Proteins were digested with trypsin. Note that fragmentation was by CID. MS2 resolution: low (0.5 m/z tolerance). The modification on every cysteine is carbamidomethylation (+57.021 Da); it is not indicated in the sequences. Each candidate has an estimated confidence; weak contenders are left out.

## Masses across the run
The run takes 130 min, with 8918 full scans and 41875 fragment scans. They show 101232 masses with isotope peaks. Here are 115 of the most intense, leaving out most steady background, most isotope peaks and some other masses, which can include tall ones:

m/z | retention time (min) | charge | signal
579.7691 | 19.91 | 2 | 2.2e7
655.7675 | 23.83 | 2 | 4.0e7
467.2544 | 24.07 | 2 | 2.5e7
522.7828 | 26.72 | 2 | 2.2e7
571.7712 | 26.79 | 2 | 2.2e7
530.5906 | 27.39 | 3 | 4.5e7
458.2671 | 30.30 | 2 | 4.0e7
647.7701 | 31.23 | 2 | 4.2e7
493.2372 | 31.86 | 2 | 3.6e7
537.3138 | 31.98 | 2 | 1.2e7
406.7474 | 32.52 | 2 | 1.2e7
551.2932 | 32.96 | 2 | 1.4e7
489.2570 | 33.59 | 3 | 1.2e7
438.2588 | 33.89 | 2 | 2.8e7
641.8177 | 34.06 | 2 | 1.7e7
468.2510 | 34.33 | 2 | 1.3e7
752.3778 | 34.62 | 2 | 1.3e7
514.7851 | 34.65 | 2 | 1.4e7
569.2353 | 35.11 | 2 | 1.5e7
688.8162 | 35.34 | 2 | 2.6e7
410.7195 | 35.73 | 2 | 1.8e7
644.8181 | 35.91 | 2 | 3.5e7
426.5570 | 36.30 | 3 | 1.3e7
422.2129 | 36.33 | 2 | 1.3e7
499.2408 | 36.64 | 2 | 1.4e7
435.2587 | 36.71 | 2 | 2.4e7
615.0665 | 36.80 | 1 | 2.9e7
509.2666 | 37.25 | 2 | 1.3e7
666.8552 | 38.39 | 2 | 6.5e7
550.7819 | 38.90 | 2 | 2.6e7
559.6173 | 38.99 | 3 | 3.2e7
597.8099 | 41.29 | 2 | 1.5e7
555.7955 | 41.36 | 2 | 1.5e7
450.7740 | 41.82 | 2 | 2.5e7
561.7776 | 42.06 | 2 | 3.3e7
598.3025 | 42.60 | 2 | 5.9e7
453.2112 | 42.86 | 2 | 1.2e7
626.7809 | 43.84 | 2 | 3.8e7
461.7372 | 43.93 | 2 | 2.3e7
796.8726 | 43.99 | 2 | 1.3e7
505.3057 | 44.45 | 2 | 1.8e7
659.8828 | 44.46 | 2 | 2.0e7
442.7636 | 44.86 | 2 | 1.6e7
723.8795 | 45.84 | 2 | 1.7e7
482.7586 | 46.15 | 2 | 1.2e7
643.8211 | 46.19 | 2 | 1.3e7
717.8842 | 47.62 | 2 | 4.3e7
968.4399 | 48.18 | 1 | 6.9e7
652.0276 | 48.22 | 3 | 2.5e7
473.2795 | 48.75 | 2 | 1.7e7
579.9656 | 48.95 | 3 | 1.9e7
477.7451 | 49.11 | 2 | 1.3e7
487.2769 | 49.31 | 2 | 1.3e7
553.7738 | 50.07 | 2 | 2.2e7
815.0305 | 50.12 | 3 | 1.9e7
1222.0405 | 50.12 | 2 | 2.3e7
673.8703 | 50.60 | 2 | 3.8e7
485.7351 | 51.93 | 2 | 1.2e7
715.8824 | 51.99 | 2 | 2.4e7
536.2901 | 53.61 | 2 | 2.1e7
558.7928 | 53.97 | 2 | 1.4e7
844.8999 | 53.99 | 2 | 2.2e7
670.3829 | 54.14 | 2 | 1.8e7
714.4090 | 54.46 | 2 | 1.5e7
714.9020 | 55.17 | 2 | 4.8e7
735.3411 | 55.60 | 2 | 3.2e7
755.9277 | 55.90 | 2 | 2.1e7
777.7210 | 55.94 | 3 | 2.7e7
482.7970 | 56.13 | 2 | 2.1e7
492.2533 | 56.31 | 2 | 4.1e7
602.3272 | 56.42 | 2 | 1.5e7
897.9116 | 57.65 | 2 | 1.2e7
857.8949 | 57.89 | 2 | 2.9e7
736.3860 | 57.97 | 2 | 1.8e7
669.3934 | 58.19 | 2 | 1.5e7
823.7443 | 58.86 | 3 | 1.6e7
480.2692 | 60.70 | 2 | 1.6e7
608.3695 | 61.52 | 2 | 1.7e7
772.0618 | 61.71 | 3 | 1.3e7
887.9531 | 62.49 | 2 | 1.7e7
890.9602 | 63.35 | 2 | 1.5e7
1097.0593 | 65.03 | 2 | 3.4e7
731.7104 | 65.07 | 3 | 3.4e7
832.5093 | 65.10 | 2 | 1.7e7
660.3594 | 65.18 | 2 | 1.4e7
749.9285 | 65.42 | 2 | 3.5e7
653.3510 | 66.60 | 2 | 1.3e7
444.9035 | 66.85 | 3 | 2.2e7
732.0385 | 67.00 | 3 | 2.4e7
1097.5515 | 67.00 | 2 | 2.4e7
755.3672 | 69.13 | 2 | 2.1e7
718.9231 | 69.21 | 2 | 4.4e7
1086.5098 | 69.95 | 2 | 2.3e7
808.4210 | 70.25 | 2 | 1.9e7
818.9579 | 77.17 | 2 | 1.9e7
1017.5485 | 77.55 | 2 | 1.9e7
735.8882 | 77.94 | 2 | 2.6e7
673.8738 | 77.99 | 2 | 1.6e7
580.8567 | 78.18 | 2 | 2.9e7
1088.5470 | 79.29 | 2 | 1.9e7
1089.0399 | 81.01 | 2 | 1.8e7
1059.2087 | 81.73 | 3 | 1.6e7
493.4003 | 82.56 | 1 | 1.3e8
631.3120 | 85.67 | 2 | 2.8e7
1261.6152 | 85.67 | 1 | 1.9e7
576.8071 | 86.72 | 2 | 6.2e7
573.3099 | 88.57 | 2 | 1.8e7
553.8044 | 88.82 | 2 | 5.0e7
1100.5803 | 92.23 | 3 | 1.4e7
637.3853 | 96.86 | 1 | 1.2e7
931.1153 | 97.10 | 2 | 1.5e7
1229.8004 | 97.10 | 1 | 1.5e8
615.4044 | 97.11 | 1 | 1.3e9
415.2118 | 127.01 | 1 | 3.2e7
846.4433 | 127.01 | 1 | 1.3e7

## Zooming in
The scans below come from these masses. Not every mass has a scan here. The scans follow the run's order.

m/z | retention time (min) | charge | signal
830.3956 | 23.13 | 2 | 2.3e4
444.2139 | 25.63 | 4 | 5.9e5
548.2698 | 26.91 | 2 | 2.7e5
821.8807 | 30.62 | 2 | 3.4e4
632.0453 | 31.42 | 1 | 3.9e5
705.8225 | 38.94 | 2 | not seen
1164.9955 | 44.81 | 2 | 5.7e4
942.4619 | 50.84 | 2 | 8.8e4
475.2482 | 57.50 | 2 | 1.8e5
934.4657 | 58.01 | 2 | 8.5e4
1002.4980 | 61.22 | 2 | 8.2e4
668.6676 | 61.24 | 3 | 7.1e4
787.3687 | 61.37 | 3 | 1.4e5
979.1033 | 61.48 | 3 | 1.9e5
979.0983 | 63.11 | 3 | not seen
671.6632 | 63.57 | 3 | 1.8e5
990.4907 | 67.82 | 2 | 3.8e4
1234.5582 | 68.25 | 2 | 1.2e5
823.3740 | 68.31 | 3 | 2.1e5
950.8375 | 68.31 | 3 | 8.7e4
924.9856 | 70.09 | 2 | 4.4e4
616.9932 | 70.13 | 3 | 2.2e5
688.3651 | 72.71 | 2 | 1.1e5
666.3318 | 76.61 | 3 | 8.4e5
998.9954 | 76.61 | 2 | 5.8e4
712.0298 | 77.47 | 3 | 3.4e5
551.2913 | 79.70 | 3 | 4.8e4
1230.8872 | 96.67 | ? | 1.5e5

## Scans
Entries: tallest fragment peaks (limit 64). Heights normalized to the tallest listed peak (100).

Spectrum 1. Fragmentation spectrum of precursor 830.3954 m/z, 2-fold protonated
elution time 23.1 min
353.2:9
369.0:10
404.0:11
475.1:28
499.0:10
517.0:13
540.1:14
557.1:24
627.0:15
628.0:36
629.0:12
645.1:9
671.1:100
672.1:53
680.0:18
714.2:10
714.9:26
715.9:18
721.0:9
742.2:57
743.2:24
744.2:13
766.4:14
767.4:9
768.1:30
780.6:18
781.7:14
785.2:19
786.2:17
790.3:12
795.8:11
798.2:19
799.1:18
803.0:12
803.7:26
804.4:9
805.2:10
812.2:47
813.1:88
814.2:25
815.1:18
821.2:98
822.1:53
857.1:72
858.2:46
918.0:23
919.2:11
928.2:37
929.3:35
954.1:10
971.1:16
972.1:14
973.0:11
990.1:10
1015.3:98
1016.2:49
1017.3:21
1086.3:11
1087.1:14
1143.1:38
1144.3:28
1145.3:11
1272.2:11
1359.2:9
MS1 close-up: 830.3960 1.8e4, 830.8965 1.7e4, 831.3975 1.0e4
Identified fragments:
404.0	y3
475.1	y4
671.1	y6
742.2	y7
857.1	y8
928.2	y9
1015.3	y10
1143.1	y12
766.4	y16^2+
517.0	b5
645.1	b7
803.0	b9
918.0	b10
499.0	b5-H2O
627.0	b7-H2O
628.0	b7-NH3
714.2	b8-H2O
785.2	b9-H2O
971.1	b11-H2O
557.1	b6-NH3 or y5-NH3
1086.3	b12 or y11
821.2	p-H2O^2+
629.0	b7-NH3 13C
672.1	y6 13C
743.2	y7 13C
858.2	y8 13C
919.2	b10 13C
1016.2	y10 13C
1144.3	y12 13C
Best match: QTASEGASADAPVAQEK
Match confidence: confident, 99%

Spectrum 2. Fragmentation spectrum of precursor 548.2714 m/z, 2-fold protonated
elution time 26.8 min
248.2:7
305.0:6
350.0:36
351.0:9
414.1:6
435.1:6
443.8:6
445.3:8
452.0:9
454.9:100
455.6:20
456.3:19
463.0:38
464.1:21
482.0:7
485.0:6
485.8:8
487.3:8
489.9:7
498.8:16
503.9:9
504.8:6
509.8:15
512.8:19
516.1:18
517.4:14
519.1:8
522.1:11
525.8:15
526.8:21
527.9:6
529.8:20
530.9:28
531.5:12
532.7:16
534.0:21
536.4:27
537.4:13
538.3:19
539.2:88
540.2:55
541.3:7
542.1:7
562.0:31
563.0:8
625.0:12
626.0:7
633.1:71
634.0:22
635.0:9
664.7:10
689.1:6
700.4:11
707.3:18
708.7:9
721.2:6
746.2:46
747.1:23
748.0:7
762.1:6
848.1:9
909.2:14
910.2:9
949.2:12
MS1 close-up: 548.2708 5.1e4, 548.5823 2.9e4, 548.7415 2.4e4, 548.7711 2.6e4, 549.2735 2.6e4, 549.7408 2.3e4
Identified fragments:
562.0	y5
633.1	y6
746.2	y7
909.2	y8
454.9	y8^2+
350.0	b3
463.0	b4
534.0	b5
848.1	b8
949.2	b9
516.1	b5-H2O
435.1	a4
539.2	p-H2O^2+
351.0	b3 13C
563.0	y5 13C
634.0	y6 13C
747.1	y7 13C
910.2	y8 13C
Best match: DAYLANEATK
Match confidence: fairly confident, 95%

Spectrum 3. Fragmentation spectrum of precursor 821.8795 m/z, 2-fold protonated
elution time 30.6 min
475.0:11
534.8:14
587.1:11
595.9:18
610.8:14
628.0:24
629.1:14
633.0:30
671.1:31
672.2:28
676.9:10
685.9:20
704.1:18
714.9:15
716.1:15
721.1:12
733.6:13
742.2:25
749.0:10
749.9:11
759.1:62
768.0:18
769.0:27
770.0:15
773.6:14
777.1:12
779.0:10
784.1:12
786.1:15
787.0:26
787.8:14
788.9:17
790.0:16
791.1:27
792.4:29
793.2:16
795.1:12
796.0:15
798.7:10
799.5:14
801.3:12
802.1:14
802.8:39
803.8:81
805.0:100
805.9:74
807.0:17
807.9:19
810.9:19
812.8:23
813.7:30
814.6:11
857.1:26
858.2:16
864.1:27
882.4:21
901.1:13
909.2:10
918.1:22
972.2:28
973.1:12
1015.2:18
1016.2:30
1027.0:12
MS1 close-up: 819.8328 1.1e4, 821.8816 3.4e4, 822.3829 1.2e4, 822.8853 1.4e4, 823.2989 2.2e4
Relative to scan 1, the neutral mass is about 17.03 Da lighter. Shared peaks include that scan's y4, y6, y7 and y8. Moved by the same mass: that scan's b7 to 628.0, b9 to 786.1, b10 to 901.1.
Identified fragments:
475.0	y4
671.1	y6
742.2	y7
857.1	y8
628.0	b7
786.1	b9
901.1	b10
972.2	b11
812.8	p-H2O^2+
858.2	y8 13C
973.1	b11 13C
Best match: [Gln->pyro-Glu]-QTASEGASADAPVAQEK
Match confidence: fairly confident, 90%

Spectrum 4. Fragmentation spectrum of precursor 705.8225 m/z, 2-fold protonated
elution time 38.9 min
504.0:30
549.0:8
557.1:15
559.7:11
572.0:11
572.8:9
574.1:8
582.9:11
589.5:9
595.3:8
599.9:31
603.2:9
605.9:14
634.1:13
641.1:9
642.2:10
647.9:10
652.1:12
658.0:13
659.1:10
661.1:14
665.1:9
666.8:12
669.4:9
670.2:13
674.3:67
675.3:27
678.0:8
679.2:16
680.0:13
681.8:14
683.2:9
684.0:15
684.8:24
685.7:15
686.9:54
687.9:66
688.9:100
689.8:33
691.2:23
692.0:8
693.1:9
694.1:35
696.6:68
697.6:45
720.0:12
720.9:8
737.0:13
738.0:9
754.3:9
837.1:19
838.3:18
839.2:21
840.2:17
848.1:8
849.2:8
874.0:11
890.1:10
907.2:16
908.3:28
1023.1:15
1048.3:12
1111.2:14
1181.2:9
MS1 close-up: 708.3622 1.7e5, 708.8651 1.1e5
Identified fragments:
504.0	y4
674.3	y6
837.1	y7
908.3	y8
1181.2	y11
737.0	b7
907.2	b9
720.0	b7-NH3
696.6	p-H2O^2+
675.3	y6 13C
Best match: DNASDAYGIEVEK
Match confidence: confident, 99%

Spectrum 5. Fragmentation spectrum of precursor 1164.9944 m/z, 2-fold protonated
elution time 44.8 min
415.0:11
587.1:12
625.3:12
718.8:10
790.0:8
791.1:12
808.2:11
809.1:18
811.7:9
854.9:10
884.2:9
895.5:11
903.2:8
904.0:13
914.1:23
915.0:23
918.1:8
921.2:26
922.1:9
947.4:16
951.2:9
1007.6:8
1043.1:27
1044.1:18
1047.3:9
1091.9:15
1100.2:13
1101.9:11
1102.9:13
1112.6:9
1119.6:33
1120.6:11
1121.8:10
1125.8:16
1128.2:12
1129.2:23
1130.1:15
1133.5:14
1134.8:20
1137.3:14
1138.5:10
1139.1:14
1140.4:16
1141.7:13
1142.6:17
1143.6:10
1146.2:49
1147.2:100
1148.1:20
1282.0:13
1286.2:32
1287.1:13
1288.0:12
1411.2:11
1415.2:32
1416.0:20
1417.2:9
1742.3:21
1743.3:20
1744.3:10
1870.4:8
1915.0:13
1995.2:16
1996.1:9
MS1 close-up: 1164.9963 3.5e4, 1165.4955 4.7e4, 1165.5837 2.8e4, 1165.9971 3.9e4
Identified fragments:
415.0	y4
918.1	y9
1047.3	y10
1286.2	y13
1415.2	y14
1742.3	y17
1870.4	y18
587.1	b5
914.1	b8
1043.1	b9
1140.4	b10
1411.2	b13
1100.2	y11-H2O
1044.1	b9 13C
1287.1	y13 13C
1416.0	y14 13C
1743.3	y17 13C
Best match: EEAEQPTEEPAAEEASSEVPAE
Match confidence: tentative, 50%

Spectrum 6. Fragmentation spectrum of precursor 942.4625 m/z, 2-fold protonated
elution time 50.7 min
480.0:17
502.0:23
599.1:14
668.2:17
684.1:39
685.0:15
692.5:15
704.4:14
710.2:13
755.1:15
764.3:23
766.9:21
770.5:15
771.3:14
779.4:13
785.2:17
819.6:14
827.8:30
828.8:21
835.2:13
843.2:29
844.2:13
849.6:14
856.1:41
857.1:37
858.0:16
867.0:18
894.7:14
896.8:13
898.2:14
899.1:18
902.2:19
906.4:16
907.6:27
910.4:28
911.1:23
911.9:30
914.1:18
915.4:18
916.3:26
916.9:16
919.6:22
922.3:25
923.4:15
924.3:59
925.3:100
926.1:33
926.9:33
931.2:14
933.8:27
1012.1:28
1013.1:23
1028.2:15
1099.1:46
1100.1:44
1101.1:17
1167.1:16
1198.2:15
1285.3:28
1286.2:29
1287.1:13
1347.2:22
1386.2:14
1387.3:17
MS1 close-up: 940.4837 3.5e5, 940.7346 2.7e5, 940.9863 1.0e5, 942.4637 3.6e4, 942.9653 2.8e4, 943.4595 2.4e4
Identified fragments:
480.0	y4
684.1	y6
755.1	y7
856.1	y8
1012.1	y10
1099.1	y11
1198.2	y12
1285.3	y13
599.1	b6
785.2	b8
1028.2	b11
668.2	b7-H2O
911.1	b10-H2O
685.0	y6 13C
1013.1	y10 13C
Best match: VSGQNLSVSGVTAGFGEM[Oxidation]K
Match confidence: confident, 99%

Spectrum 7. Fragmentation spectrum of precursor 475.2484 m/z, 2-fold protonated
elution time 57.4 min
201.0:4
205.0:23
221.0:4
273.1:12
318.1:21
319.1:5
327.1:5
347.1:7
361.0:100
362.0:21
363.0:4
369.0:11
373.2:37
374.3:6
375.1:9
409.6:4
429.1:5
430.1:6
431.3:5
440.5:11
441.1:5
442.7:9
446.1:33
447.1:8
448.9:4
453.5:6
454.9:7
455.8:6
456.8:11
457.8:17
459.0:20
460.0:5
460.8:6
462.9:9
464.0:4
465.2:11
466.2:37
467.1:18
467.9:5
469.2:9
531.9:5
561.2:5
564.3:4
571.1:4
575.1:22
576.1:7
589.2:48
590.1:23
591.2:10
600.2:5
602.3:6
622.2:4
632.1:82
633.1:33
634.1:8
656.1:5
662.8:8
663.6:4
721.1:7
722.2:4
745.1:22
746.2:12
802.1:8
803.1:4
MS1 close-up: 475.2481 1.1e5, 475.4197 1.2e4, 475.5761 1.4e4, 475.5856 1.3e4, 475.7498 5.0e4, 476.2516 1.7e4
Identified fragments:
361.0	y2
575.1	y4
632.1	y5
373.2	y6^2+
205.0	b2
318.1	b3
375.1	b4
589.2	b6
571.1	b6-H2O
347.1	a4
561.2	a6
466.2	p-H2O^2+
362.0	y2 13C
576.1	y4 13C
590.1	b6 13C
633.1	y5 13C
Best match: FGLGVDWR
Match confidence: leaning, 70%

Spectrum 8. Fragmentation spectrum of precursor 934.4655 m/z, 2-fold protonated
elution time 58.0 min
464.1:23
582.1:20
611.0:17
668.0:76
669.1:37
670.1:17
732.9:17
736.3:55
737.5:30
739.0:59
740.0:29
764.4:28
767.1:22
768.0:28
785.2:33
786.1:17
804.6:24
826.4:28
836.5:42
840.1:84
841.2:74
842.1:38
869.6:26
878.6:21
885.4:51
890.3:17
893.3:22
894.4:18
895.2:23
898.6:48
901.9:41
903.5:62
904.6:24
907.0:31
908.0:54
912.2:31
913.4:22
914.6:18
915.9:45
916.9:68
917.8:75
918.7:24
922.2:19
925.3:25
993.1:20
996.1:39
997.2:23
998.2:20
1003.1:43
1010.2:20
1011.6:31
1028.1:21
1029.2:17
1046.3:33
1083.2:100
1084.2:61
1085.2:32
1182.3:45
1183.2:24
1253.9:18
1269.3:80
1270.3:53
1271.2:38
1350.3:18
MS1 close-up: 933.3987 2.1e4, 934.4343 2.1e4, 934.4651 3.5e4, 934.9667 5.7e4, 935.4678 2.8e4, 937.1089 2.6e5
Relative to scan 6, the neutral mass is about 15.99 Da lighter. The peaks in common include scan 6's b8 and b11. Moved by the same mass: scan 6's y4 to 464.1, y6 to 668.0, y7 to 739.0, y8 to 840.1, y10 to 996.1.
Identified fragments:
464.1	y4
611.0	y5
668.0	y6
739.0	y7
840.1	y8
996.1	y10
1083.2	y11
1182.3	y12
1269.3	y13
785.2	b8
1028.1	b11
922.2	y9-NH3
582.1	b6-NH3
767.1	b8-H2O
1010.2	b11-H2O
925.3	p-H2O^2+
669.1	y6 13C
740.0	y7 13C
786.1	b8 13C
997.2	y10 13C
1029.2	b11 13C
1084.2	y11 13C
1183.2	y12 13C
1270.3	y13 13C
Best match: VSGQNLSVSGVTAGFGEMK
Match confidence: confident, 99%

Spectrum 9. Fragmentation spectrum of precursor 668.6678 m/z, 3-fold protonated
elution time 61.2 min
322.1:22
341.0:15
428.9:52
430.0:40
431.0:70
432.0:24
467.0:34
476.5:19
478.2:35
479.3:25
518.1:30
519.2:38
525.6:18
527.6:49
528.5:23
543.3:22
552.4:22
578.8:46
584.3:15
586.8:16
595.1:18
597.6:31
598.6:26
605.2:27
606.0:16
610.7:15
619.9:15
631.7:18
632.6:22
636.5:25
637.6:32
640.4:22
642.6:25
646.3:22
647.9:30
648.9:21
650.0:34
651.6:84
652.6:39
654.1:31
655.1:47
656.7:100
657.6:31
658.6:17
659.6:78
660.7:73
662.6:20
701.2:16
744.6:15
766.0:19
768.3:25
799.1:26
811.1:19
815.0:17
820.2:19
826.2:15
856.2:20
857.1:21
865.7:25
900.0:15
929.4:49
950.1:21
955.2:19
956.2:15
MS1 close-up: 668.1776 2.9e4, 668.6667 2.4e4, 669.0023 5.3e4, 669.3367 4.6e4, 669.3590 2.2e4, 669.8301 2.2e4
Identified fragments:
605.2	y6
525.6	y10^2+
518.1	b5
478.2	b10^2+
527.6	b11^2+
815.0	b16^2+
865.7	b17^2+
929.4	b19^2+ or y19^2+
Best match: M[Oxidation]SLGLPVAAVVNCADNTGAK
Match confidence: fairly confident, 90%

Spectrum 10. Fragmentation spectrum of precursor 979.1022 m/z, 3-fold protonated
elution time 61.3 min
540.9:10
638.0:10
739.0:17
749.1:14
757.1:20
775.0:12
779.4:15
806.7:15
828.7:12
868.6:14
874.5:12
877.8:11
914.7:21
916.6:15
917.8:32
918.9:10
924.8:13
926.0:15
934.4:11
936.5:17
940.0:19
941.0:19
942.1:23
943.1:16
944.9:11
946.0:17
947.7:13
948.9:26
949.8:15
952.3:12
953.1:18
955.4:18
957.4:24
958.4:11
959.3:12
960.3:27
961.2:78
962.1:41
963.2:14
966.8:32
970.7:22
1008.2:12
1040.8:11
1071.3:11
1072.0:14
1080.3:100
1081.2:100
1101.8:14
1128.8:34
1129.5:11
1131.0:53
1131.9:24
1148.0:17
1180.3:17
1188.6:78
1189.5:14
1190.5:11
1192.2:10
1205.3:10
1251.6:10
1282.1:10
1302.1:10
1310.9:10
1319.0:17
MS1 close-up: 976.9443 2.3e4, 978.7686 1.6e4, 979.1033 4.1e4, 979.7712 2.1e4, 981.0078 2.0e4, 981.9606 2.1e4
Identified fragments:
917.8	y17^2+
1080.3	y20^2+
1131.0	y21^2+
1188.6	y22^2+
Best match: EGEGWDTPDNGDEVEVHYTGTLLDGTK picked at isotope +1
Match confidence: tentative, 50%
Lower-ranked matches: EGEGWDTPDN[Deamidated]GDEVEVHYTGTLLDGTK [doubtful, 5%]

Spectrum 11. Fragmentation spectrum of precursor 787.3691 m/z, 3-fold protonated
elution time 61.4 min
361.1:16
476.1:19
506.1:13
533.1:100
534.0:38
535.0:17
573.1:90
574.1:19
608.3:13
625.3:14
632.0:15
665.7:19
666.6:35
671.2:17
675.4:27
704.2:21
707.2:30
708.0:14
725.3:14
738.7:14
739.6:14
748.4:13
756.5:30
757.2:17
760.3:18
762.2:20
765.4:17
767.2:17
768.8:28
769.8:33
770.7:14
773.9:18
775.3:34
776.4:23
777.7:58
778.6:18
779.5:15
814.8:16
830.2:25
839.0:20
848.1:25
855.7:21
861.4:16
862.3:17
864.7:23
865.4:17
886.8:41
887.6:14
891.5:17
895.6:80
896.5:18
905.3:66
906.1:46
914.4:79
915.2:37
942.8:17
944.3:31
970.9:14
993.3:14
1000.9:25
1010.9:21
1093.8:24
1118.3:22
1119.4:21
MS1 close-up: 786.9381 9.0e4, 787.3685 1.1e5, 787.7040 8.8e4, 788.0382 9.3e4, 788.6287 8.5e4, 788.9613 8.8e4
Identified fragments:
361.1	y3
476.1	y4
533.1	y5
675.4	b11^2+
757.2	b12^2+
914.4	b15^2+
1000.9	b17^2+
1093.8	b19^2+
865.4	y15^2+ or b14^2+
534.0	y5 13C
Best match: YEELPEKFDVVYDTVGDGER
Match confidence: confident, 99%

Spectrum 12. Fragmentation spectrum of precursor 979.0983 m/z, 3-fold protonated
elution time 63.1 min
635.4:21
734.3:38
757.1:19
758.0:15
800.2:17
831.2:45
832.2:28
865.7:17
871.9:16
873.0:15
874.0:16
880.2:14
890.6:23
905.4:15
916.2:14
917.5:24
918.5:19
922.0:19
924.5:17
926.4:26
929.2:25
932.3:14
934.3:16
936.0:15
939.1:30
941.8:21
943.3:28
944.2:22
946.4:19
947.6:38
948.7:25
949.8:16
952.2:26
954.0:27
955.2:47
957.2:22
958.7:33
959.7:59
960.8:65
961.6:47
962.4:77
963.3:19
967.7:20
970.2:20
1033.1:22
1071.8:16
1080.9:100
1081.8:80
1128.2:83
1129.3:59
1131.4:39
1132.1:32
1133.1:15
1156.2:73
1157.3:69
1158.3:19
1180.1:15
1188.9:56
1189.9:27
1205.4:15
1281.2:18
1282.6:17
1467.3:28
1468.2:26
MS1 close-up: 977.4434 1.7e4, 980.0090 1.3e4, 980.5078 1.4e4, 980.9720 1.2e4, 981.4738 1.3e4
Identified fragments:
905.4	y9
831.2	y15^2+
917.5	y17^2+
1080.9	y20^2+
1188.9	y22^2+
865.7	b16^2+
934.3	b17^2+
1131.4	y21^2+ or a11
Best match: EGEGWDTPDN[Deamidated]GDEVEVHYTGTLLDGTK
Match confidence: leaning, 80%

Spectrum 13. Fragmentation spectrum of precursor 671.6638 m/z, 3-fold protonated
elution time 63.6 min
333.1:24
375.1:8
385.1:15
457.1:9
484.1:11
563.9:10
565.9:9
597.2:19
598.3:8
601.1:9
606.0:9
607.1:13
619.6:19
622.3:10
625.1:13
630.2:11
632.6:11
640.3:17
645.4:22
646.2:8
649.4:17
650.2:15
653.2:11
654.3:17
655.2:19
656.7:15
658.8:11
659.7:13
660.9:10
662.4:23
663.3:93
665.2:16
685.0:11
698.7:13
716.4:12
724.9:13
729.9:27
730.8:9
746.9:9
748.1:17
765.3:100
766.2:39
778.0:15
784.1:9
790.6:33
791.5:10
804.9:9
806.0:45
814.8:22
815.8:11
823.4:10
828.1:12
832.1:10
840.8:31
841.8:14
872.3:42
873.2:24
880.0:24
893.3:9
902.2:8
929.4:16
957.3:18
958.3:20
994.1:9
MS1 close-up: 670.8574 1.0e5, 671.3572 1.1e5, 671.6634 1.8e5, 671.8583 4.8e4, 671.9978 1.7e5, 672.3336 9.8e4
Identified fragments:
333.1	y2
565.9	y9^2+
729.9	y12^2+
765.3	y13^2+
814.8	y14^2+
872.3	y15^2+
385.1	b4
698.7	b13^2+
840.8	b16^2+
806.0	y14-H2O^2+
Best match: VGLDVAEAQHLM[Oxidation]DGLDWK
Match confidence: confident, 99%

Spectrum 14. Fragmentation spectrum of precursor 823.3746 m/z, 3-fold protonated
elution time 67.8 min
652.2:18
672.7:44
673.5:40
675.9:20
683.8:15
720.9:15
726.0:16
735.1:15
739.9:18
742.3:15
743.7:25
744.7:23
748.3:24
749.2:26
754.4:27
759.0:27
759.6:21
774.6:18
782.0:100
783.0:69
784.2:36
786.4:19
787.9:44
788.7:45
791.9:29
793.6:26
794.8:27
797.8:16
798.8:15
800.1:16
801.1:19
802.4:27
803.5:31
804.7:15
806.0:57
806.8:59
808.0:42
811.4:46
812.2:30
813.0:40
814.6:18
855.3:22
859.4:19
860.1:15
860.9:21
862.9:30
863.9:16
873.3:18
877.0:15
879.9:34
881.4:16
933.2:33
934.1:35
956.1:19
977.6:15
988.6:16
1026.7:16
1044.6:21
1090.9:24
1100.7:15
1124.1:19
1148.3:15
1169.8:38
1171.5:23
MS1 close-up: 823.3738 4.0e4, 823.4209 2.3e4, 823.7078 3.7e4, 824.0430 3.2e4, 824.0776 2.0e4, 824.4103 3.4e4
Identified fragments:
672.7	y11^2+
754.4	y12^2+
862.9	y14^2+
1026.7	b18^2+
1090.9	b19^2+
Best match: GDLDLTEGCYPCIQEATQEIR
Match confidence: fairly confident, 90%

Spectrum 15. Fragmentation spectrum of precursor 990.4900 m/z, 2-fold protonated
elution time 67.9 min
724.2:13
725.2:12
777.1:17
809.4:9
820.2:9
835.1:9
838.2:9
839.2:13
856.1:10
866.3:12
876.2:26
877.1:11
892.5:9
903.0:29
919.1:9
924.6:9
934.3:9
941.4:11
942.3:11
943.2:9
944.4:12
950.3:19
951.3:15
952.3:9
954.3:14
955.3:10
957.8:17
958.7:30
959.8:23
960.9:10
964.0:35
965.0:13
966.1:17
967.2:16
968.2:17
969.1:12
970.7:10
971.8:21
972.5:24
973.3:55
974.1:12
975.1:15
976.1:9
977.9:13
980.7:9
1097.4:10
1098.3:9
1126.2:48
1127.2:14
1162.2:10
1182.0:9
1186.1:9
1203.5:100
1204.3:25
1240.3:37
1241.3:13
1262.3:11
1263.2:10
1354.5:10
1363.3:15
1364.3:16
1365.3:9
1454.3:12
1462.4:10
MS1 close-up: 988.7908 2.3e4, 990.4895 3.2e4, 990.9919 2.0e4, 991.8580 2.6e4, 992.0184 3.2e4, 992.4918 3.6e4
Identified fragments:
777.1	y6
876.2	y7
975.1	y8
1262.3	y11
1363.3	y12
1462.4	y13
934.3	b9
1203.5	b12
877.1	y7 13C
976.1	y8 13C
1263.2	y11 13C
Best match: TM[Oxidation]LGVVTTDAVVDSDVWR
Match confidence: doubtful, 30%

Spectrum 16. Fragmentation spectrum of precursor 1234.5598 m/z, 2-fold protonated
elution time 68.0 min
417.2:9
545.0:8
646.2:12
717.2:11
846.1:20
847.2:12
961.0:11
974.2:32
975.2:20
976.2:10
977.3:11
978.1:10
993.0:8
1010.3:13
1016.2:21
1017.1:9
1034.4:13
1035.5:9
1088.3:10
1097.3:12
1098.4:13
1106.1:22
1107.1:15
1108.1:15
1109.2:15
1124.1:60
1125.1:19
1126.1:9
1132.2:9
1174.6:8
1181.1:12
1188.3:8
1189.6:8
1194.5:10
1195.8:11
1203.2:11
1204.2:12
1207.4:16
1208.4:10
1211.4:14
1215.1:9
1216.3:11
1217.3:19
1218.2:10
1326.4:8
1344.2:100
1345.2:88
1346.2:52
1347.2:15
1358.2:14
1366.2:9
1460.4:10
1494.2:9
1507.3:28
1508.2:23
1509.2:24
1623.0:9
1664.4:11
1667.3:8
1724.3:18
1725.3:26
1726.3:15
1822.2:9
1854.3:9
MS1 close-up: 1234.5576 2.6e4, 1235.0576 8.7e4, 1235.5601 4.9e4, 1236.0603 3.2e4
Identified fragments:
417.2	y3
545.0	y4
646.2	y5
717.2	y6
846.1	y7
974.2	y8
1344.2	y11
1507.3	y12
1667.3	y13
1724.3	y14
1034.4	y17^2+
961.0	b9
1124.1	b10
1494.2	b13
1106.1	b10-H2O
1203.2	b11-H2O
847.2	y7 13C
975.2	y8 13C
1107.1	b10-H2O 13C
1125.1	b10 13C
1345.2	y11 13C
1508.2	y12 13C
Best match: GDLDLTEGCYPCIQEATQEIR
Match confidence: confident, 99%

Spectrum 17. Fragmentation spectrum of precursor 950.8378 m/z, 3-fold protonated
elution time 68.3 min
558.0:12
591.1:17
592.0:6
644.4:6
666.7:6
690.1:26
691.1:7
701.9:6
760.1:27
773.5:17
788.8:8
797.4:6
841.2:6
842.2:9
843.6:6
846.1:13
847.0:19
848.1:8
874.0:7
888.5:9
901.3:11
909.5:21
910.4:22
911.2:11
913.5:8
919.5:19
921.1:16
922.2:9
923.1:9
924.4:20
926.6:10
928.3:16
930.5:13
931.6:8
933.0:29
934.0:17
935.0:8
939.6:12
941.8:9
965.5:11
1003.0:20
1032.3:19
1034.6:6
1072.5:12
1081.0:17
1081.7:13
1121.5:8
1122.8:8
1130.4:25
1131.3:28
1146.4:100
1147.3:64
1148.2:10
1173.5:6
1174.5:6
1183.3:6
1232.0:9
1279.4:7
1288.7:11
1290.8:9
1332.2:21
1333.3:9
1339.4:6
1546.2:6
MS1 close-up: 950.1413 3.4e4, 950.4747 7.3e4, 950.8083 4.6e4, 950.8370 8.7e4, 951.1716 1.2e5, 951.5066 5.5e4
Identified fragments:
591.1	y5
690.1	y6
1032.3	y10
1332.2	y13
666.7	y13^2+
773.5	y15^2+
965.5	y19^2+
921.1	b9
760.1	b15^2+
1003.0	b20^2+
1081.0	b22^2+
1130.4	b23^2+
1121.5	b23-H2O^2+
846.1	y8 or b17^2+
592.0	y5 13C
691.1	y6 13C
922.2	b9 13C
1333.3	y13 13C
Best match: IGQISHSVVLGTLNVGDQGEGVVSDLTR
Match confidence: fairly confident, 90%

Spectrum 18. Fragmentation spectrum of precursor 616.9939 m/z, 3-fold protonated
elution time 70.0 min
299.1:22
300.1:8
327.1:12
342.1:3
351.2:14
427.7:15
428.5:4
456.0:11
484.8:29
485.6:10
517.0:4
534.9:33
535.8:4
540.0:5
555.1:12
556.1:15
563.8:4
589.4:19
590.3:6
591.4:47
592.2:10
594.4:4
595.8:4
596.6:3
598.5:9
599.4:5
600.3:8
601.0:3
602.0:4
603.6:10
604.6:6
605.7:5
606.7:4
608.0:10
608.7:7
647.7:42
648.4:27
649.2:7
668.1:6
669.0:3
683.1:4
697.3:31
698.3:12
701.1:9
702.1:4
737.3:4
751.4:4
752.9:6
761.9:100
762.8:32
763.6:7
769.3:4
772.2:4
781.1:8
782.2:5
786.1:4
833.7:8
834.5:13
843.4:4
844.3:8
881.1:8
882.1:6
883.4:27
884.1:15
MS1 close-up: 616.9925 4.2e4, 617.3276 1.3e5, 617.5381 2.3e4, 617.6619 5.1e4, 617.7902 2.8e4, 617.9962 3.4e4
Identified fragments:
427.7	y7^2+
534.9	y9^2+
591.4	y10^2+
647.7	y11^2+
697.3	y12^2+
761.9	y13^2+
843.4	y14^2+
327.1	b2
456.0	b3
555.1	b4
668.1	b5
834.5	y14-H2O^2+
299.1	a2
669.0	b5 13C
Best match: YYEVILVDPFHNAIR
Match confidence: confident, 99%

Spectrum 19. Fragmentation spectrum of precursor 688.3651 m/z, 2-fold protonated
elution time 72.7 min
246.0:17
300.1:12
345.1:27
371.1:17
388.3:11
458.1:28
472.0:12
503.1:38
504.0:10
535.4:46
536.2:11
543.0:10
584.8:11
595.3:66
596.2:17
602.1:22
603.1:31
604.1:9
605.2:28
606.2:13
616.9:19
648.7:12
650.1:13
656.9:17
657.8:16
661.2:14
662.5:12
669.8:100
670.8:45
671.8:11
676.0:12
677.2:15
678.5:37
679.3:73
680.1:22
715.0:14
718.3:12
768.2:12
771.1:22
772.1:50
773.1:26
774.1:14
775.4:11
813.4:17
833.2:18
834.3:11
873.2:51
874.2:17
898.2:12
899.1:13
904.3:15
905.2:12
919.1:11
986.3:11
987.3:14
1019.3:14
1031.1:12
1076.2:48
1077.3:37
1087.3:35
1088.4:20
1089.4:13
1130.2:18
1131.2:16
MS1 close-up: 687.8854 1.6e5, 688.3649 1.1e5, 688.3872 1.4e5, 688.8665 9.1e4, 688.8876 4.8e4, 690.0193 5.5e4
Identified fragments:
246.0	y2
345.1	y3
458.1	y4
605.2	y5
718.3	y6
833.2	y7
904.3	y8
1019.3	y9
1076.2	y10
595.3	y11^2+
300.1	b3
472.0	b5
543.0	b6
771.1	b8
1130.2	b11
679.3	p-H2O^2+
606.2	y5 13C
834.3	y7 13C
1077.3	y10 13C
1131.2	b11 13C
Best match: DAIGDADLFLVAR
Match confidence: confident, 99%

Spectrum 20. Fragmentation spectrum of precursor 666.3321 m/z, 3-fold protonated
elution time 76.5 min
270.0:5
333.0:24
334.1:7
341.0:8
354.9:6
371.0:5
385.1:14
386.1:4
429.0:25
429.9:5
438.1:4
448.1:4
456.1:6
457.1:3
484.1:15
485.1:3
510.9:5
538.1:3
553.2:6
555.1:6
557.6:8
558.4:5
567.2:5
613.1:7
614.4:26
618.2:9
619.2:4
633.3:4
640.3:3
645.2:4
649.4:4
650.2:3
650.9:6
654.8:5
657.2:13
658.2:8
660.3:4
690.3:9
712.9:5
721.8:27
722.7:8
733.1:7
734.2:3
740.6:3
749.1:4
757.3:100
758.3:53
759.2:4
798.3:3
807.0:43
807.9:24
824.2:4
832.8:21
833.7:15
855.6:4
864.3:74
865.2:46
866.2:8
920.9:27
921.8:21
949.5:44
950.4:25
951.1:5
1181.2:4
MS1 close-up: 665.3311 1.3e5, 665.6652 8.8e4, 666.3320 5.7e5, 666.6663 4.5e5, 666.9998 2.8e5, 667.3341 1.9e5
Relative to scan 13, the neutral mass is about 16.00 Da lighter. The peaks in common include scan 13's b4 and y2. Shifted by that mass, divided by the ion's charge: that scan's b13^2+ to 690.3, b16^2+ to 832.8, y9^2+ to 557.6, y12^2+ to 721.8, y13^2+ to 757.3.
Identified fragments:
333.0	y2
448.1	y3
618.2	y5
557.6	y9^2+
657.2	y11^2+
721.8	y12^2+
757.3	y13^2+
807.0	y14^2+
920.9	y16^2+
614.4	y16^3+
949.5	y17^2+
270.0	b3
385.1	b4
484.1	b5
567.2	b11^2+
690.3	b13^2+
832.8	b16^2+
456.1	a5
864.3	y7 or y15^2+
386.1	b4 13C
485.1	b5 13C
619.2	y5 13C
Best match: VGLDVAEAQHLMDGLDWK
Match confidence: confident, 99%

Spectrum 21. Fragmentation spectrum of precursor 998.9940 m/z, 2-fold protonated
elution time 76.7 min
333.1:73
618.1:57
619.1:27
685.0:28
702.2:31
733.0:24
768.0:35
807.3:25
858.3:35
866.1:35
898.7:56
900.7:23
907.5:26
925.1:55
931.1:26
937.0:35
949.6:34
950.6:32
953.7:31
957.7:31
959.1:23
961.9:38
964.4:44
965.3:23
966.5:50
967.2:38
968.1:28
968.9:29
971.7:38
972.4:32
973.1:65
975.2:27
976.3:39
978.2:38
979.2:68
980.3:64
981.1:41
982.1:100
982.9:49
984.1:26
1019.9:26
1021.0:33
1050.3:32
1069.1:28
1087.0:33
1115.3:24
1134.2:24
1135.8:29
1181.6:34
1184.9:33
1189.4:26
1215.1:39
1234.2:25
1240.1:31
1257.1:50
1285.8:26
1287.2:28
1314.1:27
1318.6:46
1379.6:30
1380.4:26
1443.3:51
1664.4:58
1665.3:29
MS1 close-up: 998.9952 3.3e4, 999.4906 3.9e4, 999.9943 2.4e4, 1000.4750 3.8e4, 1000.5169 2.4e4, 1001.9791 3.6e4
Same neutral mass as scan 20, in a different charge state and at about the same time. The peaks in common include scan 20's y2, y5, y14^2+ and y17^2+.
Identified fragments:
333.1	y2
618.1	y5
733.0	y6
807.3	y14^2+
949.6	y17^2+
1379.6	b13
959.1	y8-H2O
1115.3	b11-H2O
619.1	y5 13C
Best match: VGLDVAEAQHLMDGLDWK
Match confidence: fairly confident, 90%

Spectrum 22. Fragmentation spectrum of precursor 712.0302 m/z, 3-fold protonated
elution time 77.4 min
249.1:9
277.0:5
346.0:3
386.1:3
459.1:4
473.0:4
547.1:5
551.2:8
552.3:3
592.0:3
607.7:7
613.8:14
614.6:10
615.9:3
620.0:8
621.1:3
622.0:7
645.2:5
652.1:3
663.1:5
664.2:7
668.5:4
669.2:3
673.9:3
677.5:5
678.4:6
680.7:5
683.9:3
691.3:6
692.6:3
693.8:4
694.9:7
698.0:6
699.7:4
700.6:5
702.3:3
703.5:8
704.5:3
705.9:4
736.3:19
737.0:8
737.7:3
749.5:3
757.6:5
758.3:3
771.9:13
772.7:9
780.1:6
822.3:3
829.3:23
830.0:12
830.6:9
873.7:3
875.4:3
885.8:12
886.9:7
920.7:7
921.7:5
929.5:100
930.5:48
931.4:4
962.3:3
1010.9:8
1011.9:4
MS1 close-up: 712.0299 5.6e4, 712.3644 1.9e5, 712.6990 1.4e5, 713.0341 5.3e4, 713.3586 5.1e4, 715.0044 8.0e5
Identified fragments:
386.1	y3
473.0	y4
620.0	y5
780.1	y6
551.2	y9^2+
607.7	y10^2+
664.2	y11^2+
736.3	y13^2+
771.9	y14^2+
829.3	y15^2+
885.8	y16^2+
929.5	y17^2+
1010.9	y18^2+
277.0	b2
592.0	b5
663.1	b6
346.0	b3-H2O
459.1	b4-H2O
645.2	b6-H2O
249.1	a2
Best match: LYSLDAGSIIHALCFSPNR
Match confidence: leaning, 75%
Lower-ranked matches: LYSLDGSAIIHALCFSPNR [doubtful, 10%]

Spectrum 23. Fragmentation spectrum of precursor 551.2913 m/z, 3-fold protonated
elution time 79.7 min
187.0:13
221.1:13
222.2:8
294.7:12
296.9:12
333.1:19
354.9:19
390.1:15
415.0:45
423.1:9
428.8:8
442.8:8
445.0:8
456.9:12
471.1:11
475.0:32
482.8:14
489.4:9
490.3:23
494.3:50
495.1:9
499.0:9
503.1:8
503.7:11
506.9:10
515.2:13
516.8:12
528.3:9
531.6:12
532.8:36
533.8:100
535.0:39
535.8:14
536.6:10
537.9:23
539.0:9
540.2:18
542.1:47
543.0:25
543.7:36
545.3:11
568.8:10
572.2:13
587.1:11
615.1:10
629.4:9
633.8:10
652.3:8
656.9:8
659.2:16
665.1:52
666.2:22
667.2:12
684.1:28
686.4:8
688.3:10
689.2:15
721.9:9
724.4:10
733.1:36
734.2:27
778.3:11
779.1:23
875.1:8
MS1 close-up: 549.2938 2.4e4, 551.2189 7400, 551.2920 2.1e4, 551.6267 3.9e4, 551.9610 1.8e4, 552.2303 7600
Identified fragments:
423.1	y3
665.1	y5
778.3	y6
482.8	y7^2+
684.1	y11^2+
733.1	y12^2+
187.0	b2
688.3	b7
494.3	b9^2+
428.8	b8-H2O^2+
542.1	b10-H2O^2+
666.2	y5 13C
Best match: GEVTTVTWILEFEK
Match confidence: confident, 99%

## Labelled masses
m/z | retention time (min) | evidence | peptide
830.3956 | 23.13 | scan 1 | QTASEGASADAPVAQEK
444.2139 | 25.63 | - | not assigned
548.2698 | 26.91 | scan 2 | DAYLANEATK
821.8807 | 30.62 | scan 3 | [Gln->pyro-Glu]-QTASEGASADAPVAQEK
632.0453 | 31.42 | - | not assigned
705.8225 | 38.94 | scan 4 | DNASDAYGIEVEK
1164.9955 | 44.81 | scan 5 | EEAEQPTEEPAAEEASSEVPAE (only a guess)
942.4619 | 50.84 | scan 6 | VSGQNLSVSGVTAGFGEM[Oxidation]K
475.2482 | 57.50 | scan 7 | FGLGVDWR (uncertain)
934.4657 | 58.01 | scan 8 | VSGQNLSVSGVTAGFGEMK
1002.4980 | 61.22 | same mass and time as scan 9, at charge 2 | M[Oxidation]SLGLPVAAVVNCADNTGAK
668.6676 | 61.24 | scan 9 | M[Oxidation]SLGLPVAAVVNCADNTGAK
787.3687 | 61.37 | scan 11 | YEELPEKFDVVYDTVGDGER
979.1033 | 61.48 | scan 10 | EGEGWDTPDNGDEVEVHYTGTLLDGTK picked at isotope +1 (uncertain)
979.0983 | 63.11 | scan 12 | EGEGWDTPDN[Deamidated]GDEVEVHYTGTLLDGTK (uncertain)
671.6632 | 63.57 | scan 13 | VGLDVAEAQHLM[Oxidation]DGLDWK
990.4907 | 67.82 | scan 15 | TM[Oxidation]LGVVTTDAVVDSDVWR (only a guess)
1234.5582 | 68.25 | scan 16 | GDLDLTEGCYPCIQEATQEIR
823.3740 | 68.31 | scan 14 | GDLDLTEGCYPCIQEATQEIR
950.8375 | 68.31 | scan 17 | IGQISHSVVLGTLNVGDQGEGVVSDLTR
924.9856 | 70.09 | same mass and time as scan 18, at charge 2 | YYEVILVDPFHNAIR
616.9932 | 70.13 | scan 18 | YYEVILVDPFHNAIR
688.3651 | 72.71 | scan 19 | DAIGDADLFLVAR
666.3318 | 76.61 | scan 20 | VGLDVAEAQHLMDGLDWK
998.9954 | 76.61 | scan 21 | VGLDVAEAQHLMDGLDWK
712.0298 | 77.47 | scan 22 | LYSLDAGSIIHALCFSPNR (uncertain)
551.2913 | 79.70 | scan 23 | GEVTTVTWILEFEK
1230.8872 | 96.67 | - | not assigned